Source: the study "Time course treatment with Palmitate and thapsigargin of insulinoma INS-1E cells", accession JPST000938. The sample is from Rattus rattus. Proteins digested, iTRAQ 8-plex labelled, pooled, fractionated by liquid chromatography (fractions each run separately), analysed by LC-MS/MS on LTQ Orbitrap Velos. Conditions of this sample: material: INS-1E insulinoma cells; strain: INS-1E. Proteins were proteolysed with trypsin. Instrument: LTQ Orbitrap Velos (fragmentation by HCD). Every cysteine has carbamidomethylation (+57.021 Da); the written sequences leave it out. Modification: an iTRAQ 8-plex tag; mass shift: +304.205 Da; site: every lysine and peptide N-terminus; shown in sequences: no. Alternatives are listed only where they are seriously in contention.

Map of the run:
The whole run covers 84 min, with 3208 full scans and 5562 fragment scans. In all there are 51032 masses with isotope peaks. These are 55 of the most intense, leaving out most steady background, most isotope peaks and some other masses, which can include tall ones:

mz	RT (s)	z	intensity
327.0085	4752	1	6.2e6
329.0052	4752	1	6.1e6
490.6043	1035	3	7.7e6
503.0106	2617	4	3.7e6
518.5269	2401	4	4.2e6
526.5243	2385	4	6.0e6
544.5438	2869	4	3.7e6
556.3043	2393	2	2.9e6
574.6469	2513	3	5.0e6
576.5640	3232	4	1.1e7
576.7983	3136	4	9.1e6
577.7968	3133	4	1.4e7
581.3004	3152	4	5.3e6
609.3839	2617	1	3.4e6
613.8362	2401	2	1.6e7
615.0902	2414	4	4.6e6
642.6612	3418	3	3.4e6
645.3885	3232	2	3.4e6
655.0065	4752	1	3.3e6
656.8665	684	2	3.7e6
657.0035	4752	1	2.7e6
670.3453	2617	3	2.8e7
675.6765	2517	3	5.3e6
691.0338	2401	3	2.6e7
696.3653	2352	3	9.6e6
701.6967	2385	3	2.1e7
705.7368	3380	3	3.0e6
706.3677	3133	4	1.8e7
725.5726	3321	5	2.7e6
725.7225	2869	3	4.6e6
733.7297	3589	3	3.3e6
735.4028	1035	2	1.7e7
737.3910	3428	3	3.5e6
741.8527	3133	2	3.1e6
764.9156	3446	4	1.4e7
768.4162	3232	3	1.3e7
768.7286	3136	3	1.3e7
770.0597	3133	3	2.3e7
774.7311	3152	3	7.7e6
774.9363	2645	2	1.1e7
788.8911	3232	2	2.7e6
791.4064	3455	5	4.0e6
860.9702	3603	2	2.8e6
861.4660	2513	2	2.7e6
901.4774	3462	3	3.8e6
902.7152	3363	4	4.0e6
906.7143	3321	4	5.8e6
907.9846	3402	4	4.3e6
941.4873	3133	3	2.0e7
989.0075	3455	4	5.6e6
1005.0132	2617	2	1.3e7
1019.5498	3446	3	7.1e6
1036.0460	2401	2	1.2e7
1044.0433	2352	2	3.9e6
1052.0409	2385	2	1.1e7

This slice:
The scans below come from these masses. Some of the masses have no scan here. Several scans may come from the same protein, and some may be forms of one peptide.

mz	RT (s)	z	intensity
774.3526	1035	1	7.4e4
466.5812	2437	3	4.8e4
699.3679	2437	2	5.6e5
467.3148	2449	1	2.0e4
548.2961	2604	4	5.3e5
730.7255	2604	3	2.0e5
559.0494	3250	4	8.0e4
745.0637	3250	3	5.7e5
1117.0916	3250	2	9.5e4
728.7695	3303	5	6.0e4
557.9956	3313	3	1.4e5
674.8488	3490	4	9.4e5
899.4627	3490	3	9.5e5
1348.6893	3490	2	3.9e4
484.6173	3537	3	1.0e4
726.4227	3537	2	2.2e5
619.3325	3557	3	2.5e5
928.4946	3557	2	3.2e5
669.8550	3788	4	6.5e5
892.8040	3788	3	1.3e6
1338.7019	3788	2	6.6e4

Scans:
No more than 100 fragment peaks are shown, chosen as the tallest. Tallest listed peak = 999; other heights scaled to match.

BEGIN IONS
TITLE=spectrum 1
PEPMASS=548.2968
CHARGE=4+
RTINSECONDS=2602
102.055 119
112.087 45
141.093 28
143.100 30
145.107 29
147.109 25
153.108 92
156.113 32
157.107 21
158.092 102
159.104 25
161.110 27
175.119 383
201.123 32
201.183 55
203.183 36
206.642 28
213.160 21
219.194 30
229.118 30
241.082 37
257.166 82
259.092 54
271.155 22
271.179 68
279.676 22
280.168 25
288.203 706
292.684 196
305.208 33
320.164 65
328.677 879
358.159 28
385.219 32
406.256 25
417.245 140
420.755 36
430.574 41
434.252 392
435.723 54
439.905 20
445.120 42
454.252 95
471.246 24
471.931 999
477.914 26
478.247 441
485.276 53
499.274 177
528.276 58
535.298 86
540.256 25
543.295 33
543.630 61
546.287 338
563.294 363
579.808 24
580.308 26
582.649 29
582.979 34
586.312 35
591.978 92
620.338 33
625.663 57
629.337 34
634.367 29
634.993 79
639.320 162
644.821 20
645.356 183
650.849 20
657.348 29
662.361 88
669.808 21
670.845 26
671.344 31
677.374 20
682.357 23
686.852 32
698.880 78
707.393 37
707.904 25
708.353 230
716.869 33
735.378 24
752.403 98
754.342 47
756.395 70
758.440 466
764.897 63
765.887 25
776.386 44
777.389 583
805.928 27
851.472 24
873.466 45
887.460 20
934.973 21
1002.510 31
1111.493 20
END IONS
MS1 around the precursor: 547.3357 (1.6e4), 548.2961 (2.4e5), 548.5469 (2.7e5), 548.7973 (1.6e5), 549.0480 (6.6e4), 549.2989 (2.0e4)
Putative IDs:
1) EEVDVRREDLVEEIR (near certain)
From: Histidine--tRNA ligase, cytoplasmic (Hars1, Q4QQV4, Rattus norvegicus)
Fragment ions: {"y1": 175.119, "y2": 288.203, "y3": 417.245, "y4": 546.287, "y5": 645.356, "y6": 758.440, "y7": 873.466, "y8": 1002.510, "y9++": 579.808, "y11++": 707.393, "y11+++": 471.931, "y13+++": 543.295, "y14+++": 586.312, "b1": 434.252, "b2": 563.294, "b3": 662.361, "b4": 777.389, "b8+++": 439.905, "b9++": 716.869, "b9+++": 478.247, "b12++": 887.460, "b12+++": 591.978, "b13+++": 634.993, "y1-H2O": 157.107, "y1-NH3": 158.092, "y2-NH3": 271.179, "y4-H2O": 528.276, "y11-NH3++": 698.880, "y12-NH3++": 756.395, "y13-NH3++": 805.928, "b8-NH3++": 650.849, "b9-NH3++": 708.353, "a1": 406.256, "a2": 535.298, "a3": 634.367, "EV-CO internal": 201.123, "LV internal": 213.160, "EV internal": 229.118, "EE-H2O internal": 241.082, "EE internal": 259.092, "EDL internal": 358.159, "LVEE internal": 471.246, "imm. E": 102.055, "imm. R-NH3": 112.087, "cleaved tag": 305.208, "y13+++ iso1": 543.630, "y9++ iso1": 580.308, "y11++ iso1": 707.904}

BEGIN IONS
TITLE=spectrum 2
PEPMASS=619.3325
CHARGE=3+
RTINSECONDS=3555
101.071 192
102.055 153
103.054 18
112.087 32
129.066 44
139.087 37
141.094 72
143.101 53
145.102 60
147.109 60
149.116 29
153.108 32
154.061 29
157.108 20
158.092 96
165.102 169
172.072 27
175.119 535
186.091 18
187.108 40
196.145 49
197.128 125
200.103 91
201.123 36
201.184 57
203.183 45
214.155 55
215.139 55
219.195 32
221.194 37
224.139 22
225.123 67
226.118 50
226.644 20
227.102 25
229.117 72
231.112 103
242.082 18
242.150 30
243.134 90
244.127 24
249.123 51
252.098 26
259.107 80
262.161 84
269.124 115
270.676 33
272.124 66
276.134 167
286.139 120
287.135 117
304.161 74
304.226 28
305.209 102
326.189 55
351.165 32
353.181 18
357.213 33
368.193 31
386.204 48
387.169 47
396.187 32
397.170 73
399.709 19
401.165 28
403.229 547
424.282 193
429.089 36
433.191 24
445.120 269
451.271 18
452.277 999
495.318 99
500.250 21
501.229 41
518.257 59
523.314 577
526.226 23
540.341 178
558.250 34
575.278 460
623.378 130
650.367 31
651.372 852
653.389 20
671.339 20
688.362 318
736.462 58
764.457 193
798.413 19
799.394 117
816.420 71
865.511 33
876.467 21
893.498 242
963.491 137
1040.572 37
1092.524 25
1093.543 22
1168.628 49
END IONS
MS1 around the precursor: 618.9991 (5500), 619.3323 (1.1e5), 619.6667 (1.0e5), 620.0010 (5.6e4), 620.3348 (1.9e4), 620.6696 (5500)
Putative IDs:
1) FAQLEFQLGDVER (near certain)
From: Protein RRP5 homolog (Pdcd11, D3ZNI3, Rattus norvegicus)
Fragment ions: {"y1": 175.119, "y2": 304.161, "y3": 403.229, "y4": 518.257, "y5": 575.278, "y6": 688.362, "y7": 816.420, "y8": 963.491, "y9": 1092.524, "b1": 452.277, "b2": 523.314, "b3": 651.372, "b4": 764.457, "b5": 893.498, "b6": 1040.572, "b7": 1168.628, "y1-H2O": 157.108, "y1-NH3": 158.092, "y2-NH3": 287.135, "y3-NH3": 386.204, "y4-H2O": 500.250, "y4-NH3": 501.229, "y5-NH3": 558.250, "y6-NH3": 671.339, "y7-H2O": 798.413, "y7-NH3": 799.394, "y7-H2O++": 399.709, "b5-NH3": 876.467, "a1": 424.282, "a2": 495.318, "a3": 623.378, "a4": 736.462, "a5": 865.511, "AQ internal": 200.103, "VE-CO internal": 201.123, "QL-CO internal": 214.155, "LE-CO internal": 215.139, "LE-H2O internal": 225.123, "VE internal": 229.117, "QL internal": 242.150, "LE internal": 243.134, "GDV internal": 272.124, "FQ internal": 276.134, "LGD internal": 286.139, "GDVE internal": 401.165, "imm. Q": 101.071, "imm. E": 102.055, "imm. R-NH3": 112.087, "cleaved tag": 305.209, "y9 iso1": 1093.543}

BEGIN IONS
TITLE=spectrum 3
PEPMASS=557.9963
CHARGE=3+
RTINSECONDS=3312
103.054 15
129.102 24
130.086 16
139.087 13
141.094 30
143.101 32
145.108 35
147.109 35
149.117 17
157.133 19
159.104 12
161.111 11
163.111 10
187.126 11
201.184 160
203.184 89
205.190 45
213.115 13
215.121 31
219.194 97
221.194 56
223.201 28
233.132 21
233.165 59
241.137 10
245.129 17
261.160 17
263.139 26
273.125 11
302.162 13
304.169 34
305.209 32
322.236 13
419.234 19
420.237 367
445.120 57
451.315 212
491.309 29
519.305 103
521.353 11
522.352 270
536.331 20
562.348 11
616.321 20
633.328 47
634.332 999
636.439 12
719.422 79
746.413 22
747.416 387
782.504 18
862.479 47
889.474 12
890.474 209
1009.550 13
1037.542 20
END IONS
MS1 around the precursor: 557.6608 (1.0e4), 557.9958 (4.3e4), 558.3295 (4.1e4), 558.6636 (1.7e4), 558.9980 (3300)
Putative IDs:
1) TVAGRLHVEVMR (toss-up)
From: a variant or close relative of Kinesin family member 13B (Kif13b, A0ABK0LK29, Rattus norvegicus), if the peptide is right
Fragment ions: {"y5": 633.328, "y5-NH3": 616.321, "cleaved tag": 305.209}

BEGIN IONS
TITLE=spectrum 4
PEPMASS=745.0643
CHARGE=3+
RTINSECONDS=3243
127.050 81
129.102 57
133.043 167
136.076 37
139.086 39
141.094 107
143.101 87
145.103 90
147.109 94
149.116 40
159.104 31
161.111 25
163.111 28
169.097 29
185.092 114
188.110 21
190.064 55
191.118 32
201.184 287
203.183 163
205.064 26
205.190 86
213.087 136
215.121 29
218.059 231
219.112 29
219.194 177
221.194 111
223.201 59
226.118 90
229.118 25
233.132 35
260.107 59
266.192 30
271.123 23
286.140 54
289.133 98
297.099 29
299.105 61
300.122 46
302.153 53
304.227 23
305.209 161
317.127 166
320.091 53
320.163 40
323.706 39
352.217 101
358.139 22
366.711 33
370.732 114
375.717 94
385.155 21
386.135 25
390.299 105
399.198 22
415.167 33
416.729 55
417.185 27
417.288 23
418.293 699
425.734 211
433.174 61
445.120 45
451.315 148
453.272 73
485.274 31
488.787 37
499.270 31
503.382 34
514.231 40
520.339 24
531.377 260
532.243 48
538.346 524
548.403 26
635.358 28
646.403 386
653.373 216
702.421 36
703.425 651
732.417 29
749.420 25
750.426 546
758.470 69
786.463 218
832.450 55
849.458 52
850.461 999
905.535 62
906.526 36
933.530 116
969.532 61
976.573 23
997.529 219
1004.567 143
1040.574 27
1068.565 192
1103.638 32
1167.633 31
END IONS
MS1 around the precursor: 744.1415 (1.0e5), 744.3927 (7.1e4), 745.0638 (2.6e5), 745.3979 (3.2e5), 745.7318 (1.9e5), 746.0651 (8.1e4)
Putative IDs:
1) ILDGM(ox)FAVCGVPDSK (near certain)
From: Histidine--tRNA ligase, cytoplasmic (Hars1, Q4QQV4, Rattus norvegicus)
Fragment ions: {"y1": 451.315, "y2": 538.346, "y3": 653.373, "y4": 750.426, "y4++": 375.717, "b1": 418.293, "b2": 531.377, "b3": 646.403, "b4": 703.425, "b5": 850.461, "b6": 997.529, "b7": 1068.565, "b8": 1167.633, "y2-H2O": 520.339, "y3-H2O": 635.358, "y4-H2O": 732.417, "y4-H2O++": 366.711, "b5-CH4SO": 786.463, "b5-H2O": 832.450, "b6-CH4SO": 933.530, "b7-CH4SO": 1004.567, "b8-CH4SO": 1103.638, "a1": 390.299, "a2": 503.382, "a6": 969.532, "a7": 1040.574, "PD-CO internal": 185.092, "CG-CO internal": 190.064, "FA-CO internal": 191.118, "GM(ox) internal": 205.064, "PD internal": 213.087, "CG internal": 218.059, "FA internal": 219.112, "LD internal": 229.118, "VC internal": 260.107, "LDG internal": 286.140, "PDS internal": 300.122, "VCG internal": 317.127, "DGM(ox) internal": 320.091, "LDGM(ox) internal": 433.174, "imm. C(cam)": 133.043, "cleaved tag": 305.209}

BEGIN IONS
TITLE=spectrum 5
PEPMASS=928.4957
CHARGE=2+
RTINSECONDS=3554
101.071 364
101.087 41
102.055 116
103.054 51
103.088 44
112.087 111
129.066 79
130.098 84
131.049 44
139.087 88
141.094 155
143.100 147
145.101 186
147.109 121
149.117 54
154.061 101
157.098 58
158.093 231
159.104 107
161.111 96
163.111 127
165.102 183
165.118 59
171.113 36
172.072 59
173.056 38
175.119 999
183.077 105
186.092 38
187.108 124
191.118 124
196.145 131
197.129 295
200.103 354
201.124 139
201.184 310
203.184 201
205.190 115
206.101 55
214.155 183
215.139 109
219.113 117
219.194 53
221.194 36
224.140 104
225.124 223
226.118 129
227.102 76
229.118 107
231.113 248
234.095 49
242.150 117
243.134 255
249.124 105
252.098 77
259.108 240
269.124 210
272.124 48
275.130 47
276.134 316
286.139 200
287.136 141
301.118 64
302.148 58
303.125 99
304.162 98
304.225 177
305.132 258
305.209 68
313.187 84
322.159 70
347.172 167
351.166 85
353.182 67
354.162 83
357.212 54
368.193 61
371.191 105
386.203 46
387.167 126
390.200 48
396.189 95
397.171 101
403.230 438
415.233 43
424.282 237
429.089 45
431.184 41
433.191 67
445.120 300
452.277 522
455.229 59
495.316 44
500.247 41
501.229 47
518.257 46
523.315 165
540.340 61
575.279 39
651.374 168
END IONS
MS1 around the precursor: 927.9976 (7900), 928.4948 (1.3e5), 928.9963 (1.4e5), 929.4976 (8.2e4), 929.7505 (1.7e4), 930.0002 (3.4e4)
Same neutral mass as scan 2, at another charge and at about the same time. The peaks in common include scan 2's b1, b2, b3, y1, y2, y3, y4 and y5.
Putative IDs:
1) FAQLEFQLGDVER (near certain)
From: Protein RRP5 homolog (Pdcd11, D3ZNI3, Rattus norvegicus)
Fragment ions: {"y1": 175.119, "y2": 304.162, "y3": 403.230, "y4": 518.257, "y5": 575.279, "b1": 452.277, "b2": 523.315, "b3": 651.374, "y1-NH3": 158.093, "y2-NH3": 287.136, "y3-NH3": 386.203, "y4-H2O": 500.247, "y4-NH3": 501.229, "a1": 424.282, "GDV internal": 272.124, "LGD internal": 286.139, "AQL internal": 313.187, "QLE-H2O internal": 353.182, "QLE internal": 371.191, "LEF internal": 390.200, "imm. Q": 101.071, "imm. E": 102.055, "imm. R-NH3": 112.087, "cleaved tag": 305.209}

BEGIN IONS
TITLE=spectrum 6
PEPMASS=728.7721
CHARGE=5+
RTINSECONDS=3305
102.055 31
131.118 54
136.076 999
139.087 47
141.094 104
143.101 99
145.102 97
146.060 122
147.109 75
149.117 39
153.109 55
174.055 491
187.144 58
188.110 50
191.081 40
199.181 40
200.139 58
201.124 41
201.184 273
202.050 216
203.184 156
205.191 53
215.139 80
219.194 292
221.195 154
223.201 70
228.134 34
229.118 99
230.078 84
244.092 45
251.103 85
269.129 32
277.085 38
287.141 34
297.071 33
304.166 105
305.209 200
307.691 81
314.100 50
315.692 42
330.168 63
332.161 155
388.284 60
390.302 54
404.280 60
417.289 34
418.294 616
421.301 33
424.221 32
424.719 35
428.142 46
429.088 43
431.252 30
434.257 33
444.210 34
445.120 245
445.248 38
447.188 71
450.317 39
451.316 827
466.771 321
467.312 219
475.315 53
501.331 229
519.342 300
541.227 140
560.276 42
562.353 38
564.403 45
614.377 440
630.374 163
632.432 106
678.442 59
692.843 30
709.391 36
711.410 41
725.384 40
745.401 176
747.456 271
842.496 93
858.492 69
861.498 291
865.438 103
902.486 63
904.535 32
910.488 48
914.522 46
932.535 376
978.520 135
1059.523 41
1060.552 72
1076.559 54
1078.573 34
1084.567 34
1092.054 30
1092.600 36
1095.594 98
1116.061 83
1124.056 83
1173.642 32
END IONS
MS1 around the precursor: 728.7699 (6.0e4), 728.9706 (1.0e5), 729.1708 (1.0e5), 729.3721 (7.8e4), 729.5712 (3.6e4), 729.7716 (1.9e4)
Putative IDs: no peptide assigned

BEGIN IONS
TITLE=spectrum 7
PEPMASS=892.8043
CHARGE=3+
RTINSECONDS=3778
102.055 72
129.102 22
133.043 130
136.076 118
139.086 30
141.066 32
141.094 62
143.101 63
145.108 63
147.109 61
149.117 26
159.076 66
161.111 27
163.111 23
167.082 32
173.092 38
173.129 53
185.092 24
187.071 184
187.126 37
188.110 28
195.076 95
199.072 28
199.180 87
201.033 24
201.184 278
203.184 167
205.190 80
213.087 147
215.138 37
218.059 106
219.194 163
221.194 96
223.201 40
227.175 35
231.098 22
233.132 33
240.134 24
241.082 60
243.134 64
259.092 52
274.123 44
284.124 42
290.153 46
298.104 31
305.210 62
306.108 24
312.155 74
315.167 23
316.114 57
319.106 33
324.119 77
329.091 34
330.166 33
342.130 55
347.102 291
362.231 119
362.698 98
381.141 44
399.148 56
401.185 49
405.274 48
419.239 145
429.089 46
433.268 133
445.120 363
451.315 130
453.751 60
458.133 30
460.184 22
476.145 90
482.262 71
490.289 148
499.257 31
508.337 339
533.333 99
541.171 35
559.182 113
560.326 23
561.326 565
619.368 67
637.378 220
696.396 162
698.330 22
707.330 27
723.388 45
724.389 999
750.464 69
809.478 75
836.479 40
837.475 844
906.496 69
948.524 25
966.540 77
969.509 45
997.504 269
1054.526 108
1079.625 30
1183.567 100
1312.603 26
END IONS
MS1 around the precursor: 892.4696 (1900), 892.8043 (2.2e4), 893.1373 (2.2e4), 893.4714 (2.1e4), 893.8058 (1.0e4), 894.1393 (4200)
Putative IDs:
1) GAGAYICGEETALIESIEGK (near certain)
From: NADH dehydrogenase [ubiquinone] flavoprotein 1, mitochondrial (Ndufv1, A0A8I6ALF5, Rattus norvegicus)
Fragment ions: {"y1": 451.315, "y2": 508.337, "y3": 637.378, "y4": 750.464, "y6": 966.540, "y7": 1079.625, "b1": 362.231, "b2": 433.268, "b3": 490.289, "b4": 561.326, "b5": 724.389, "b6": 837.475, "b7": 997.504, "b8": 1054.526, "b9": 1183.567, "b10": 1312.603, "y3-H2O": 619.368, "y6-H2O": 948.524, "a2": 405.274, "a4": 533.333, "a5": 696.396, "a6": 809.478, "a7": 969.509, "GE-CO internal": 159.076, "TA internal": 173.092, "GE internal": 187.071, "LI-CO internal": 199.180, "ET-H2O internal": 213.087, "IE-CO internal": 215.138, "CG internal": 218.059, "LI internal": 227.175, "ET internal": 231.098, "EE-H2O internal": 241.082, "IE internal": 243.134, "EE internal": 259.092, "IC internal": 274.123, "GEE-H2O internal": 298.104, "IES-H2O internal": 312.155, "GEE internal": 316.114, "CGE-H2O internal": 329.091, "IES internal": 330.166, "CGE internal": 347.102, "ICGE internal": 460.184, "CGEE internal": 476.145, "imm. E": 102.055, "imm. C(cam)": 133.043, "imm. Y": 136.076, "cleaved tag": 305.210}

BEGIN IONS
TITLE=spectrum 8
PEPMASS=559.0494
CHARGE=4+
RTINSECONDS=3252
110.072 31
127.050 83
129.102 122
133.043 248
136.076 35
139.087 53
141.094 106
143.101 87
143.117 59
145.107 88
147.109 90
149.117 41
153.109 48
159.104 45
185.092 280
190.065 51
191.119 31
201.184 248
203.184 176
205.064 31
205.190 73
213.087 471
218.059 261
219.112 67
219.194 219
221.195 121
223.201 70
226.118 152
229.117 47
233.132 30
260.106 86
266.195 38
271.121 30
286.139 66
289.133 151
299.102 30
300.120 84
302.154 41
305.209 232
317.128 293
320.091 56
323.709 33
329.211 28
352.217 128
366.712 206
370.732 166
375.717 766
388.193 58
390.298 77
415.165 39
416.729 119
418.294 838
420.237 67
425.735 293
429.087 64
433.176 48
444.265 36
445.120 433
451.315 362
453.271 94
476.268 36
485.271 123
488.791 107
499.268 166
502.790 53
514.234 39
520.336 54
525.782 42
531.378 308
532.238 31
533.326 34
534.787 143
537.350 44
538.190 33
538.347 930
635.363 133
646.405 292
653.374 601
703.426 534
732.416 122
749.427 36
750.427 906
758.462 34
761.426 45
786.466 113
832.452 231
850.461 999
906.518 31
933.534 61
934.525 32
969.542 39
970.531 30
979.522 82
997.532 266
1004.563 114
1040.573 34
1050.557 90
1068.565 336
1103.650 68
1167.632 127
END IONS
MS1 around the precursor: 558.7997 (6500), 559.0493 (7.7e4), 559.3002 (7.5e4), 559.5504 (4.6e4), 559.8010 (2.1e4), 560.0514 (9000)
The same neutral mass as scan 4, in a different charge state and at about the same time. The peaks in common include that scan's b6, b7, b8, y1, y2, y3, y4 and y4++.
Putative IDs:
1) ILDGM(ox)FAVCGVPDSK (near certain)
From: Histidine--tRNA ligase, cytoplasmic (Hars1, Q4QQV4, Rattus norvegicus)
Fragment ions: {"y1": 451.315, "y2": 538.347, "y3": 653.374, "y4": 750.427, "y4++": 375.717, "y6": 906.518, "b1": 418.294, "b2": 531.378, "b3": 646.405, "b4": 703.426, "b5": 850.461, "b6": 997.532, "b7": 1068.565, "b8": 1167.632, "y2-H2O": 520.336, "y3-H2O": 635.363, "y4-H2O": 732.416, "y4-H2O++": 366.712, "b5-CH4SO": 786.466, "b5-H2O": 832.452, "b6-CH4SO": 933.534, "b6-H2O": 979.522, "b7-CH4SO": 1004.563, "b7-H2O": 1050.557, "b8-CH4SO": 1103.650, "a1": 390.298, "a6": 969.542, "a7": 1040.573, "PD-CO internal": 185.092, "CG-CO internal": 190.065, "FA-CO internal": 191.119, "GM(ox) internal": 205.064, "PD internal": 213.087, "CG internal": 218.059, "FA internal": 219.112, "LD internal": 229.117, "VC internal": 260.106, "LDG internal": 286.139, "PDS internal": 300.120, "VCG internal": 317.128, "DGM(ox) internal": 320.091, "LDGM(ox) internal": 433.176, "imm. C(cam)": 133.043, "cleaved tag": 305.209, "b6-CH4SO iso1": 934.525, "a6 iso1": 970.531}

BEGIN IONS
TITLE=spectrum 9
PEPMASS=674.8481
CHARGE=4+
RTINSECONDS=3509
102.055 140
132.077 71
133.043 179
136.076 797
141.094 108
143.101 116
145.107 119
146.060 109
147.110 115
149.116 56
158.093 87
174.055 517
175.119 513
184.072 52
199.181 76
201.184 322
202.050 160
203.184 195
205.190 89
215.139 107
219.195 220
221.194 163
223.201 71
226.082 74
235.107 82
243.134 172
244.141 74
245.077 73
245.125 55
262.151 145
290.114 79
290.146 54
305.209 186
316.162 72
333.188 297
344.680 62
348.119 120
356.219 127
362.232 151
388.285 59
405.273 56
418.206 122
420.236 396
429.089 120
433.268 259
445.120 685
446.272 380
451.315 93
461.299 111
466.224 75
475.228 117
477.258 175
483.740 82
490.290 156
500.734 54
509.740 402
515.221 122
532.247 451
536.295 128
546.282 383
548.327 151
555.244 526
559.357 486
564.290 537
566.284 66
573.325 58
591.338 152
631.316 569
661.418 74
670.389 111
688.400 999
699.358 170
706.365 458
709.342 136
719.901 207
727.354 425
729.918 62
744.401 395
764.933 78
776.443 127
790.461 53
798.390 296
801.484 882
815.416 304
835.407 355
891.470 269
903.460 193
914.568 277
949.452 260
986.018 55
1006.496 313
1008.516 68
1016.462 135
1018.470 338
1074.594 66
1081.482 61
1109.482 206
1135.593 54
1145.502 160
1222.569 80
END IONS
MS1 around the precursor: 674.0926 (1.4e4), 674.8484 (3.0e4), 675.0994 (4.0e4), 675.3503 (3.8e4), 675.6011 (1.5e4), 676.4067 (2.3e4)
Putative IDs:
1) DGSYAW(diox)EIKDFLVNQDR (very likely)
From: LRP chaperone MESD (Mesd, Q5U2R7, Rattus norvegicus)
Fragment ions: {"y1": 175.119, "y2": 290.146, "y3": 418.206, "y4": 532.247, "y5": 631.316, "y5++": 316.162, "y6": 744.401, "y7": 891.470, "y8": 1006.496, "y9++": 719.901, "y10++": 776.443, "b1": 420.236, "b2": 477.258, "b3": 564.290, "b4": 727.354, "b5": 798.390, "b6": 1016.462, "b7": 1145.502, "b10++": 903.460, "y1-NH3": 158.093, "y4-NH3": 515.221, "b3-H2O": 546.282, "b4-H2O": 709.342, "a3": 536.295, "a4": 699.358, "IKD internal": 661.418, "EIKD internal": 790.461, "imm. E": 102.055, "imm. Y": 136.076, "cleaved tag": 305.209}

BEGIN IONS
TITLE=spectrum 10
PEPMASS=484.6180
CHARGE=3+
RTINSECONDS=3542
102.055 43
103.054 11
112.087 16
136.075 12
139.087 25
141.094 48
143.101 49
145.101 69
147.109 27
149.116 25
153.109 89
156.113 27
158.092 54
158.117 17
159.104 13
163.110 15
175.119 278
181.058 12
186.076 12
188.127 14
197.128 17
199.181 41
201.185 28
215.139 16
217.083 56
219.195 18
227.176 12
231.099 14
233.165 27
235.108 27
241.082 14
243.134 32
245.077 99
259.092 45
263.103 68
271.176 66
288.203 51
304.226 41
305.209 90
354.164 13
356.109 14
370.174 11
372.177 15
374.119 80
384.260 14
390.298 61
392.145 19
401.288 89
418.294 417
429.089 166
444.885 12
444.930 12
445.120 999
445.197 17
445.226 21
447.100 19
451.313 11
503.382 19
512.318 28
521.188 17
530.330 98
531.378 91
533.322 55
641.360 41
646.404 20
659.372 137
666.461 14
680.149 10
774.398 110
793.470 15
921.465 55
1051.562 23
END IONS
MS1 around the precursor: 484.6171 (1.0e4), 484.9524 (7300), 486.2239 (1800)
Putative IDs:
1) ILFDEELLR (near certain)
From: Gasdermin E (Gsdme, F1MAG0, Rattus norvegicus)
Fragment ions: {"y1": 175.119, "y2": 288.203, "y3": 401.288, "y4": 530.330, "y5": 659.372, "y6": 774.398, "y7": 921.465, "b1": 418.294, "b2": 531.378, "b4": 793.470, "b6": 1051.562, "y1-NH3": 158.092, "y2-NH3": 271.176, "y3-NH3": 384.260, "y4-H2O": 512.318, "y5-H2O": 641.360, "a1": 390.298, "a2": 503.382, "EEL-H2O internal": 354.164, "DEE-H2O internal": 356.109, "EEL internal": 372.177, "DEE internal": 374.119, "FDE internal": 392.145, "FDEE internal": 521.188, "imm. E": 102.055, "imm. R-NH3": 112.087, "cleaved tag": 305.209}

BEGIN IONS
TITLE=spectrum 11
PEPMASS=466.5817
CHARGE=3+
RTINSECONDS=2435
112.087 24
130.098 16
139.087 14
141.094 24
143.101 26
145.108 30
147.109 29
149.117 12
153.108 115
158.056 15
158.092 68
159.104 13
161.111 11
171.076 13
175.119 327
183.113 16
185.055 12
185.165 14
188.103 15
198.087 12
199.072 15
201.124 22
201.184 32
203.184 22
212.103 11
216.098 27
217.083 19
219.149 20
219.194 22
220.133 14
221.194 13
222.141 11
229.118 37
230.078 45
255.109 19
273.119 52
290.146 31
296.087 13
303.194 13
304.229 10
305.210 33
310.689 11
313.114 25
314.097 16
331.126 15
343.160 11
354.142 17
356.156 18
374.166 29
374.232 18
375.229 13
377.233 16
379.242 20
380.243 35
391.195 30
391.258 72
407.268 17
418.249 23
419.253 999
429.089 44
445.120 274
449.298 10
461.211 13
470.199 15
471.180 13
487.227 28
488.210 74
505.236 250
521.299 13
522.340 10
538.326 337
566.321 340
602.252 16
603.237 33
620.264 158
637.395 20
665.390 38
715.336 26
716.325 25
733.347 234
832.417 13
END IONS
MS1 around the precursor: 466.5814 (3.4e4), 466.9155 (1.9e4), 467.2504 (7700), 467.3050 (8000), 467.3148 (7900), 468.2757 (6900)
Putative IDs:
1) NFVLDNTDR (near certain)
From: Cap-specific mRNA (nucleoside-2'-O-)-methyltransferase 1 (Cmtr1, Q5U2Z5, Rattus norvegicus)
Fragment ions: {"y1": 175.119, "y2": 290.146, "y3": 391.195, "y4": 505.236, "y5": 620.264, "y6": 733.347, "y7": 832.417, "b1": 419.253, "b2": 566.321, "b3": 665.390, "y1-NH3": 158.092, "y2-NH3": 273.119, "y3-NH3": 374.166, "y4-H2O": 487.227, "y4-NH3": 488.210, "y5-H2O": 602.252, "y5-NH3": 603.237, "y6-H2O": 715.336, "y6-NH3": 716.325, "a1": 391.258, "a2": 538.326, "a3": 637.395, "NT-CO internal": 188.103, "NT-H2O internal": 198.087, "TD-H2O internal": 199.072, "LD-CO internal": 201.124, "NT internal": 216.098, "TD internal": 217.083, "LD internal": 229.118, "DN internal": 230.078, "DNT-H2O internal": 313.114, "DNT internal": 331.126, "LDN internal": 343.160, "imm. R-NH3": 112.087, "cleaved tag": 305.210}

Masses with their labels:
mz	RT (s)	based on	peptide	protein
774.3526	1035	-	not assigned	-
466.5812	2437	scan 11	NFVLDNTDR	Cmtr1
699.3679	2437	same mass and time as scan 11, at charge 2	NFVLDNTDR	Cmtr1
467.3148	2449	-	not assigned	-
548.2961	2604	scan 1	EEVDVRREDLVEEIR	Hars1
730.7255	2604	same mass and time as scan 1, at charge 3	EEVDVRREDLVEEIR	Hars1
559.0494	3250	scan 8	ILDGM(ox)FAVCGVPDSK	Hars1
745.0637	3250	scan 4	ILDGM(ox)FAVCGVPDSK	Hars1
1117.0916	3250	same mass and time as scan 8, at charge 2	ILDGM(ox)FAVCGVPDSK	Hars1
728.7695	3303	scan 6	not assigned	-
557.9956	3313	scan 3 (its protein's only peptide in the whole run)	TVAGRLHVEVMR (uncertain)	a variant or close relative of Kif13b, if the peptide is right (rests on one peptide)
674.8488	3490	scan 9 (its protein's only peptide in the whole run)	DGSYAW(diox)EIKDFLVNQDR	Mesd (rests on one peptide)
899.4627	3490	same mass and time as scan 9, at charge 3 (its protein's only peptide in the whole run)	DGSYAW(diox)EIKDFLVNQDR	Mesd (rests on one peptide)
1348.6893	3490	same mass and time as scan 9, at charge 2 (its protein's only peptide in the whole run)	DGSYAW(diox)EIKDFLVNQDR	Mesd (rests on one peptide)
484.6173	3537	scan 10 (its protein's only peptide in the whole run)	ILFDEELLR	Gsdme (rests on one peptide)
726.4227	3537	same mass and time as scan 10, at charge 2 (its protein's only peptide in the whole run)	ILFDEELLR	Gsdme (rests on one peptide)
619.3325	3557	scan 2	FAQLEFQLGDVER	Pdcd11
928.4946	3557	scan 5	FAQLEFQLGDVER	Pdcd11
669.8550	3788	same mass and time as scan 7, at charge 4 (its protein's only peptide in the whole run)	GAGAYICGEETALIESIEGK	Ndufv1 (rests on one peptide)
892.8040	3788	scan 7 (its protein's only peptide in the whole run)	GAGAYICGEETALIESIEGK	Ndufv1 (rests on one peptide)
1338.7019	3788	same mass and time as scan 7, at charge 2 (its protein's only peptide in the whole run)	GAGAYICGEETALIESIEGK	Ndufv1 (rests on one peptide)

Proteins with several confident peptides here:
- Scans 1, 4 and 8: 2 peptides of Histidine--tRNA ligase, cytoplasmic (Hars1, Q4QQV4, Rattus norvegicus). These scans cover residues 216-230 and 485-499 of its 508 residues.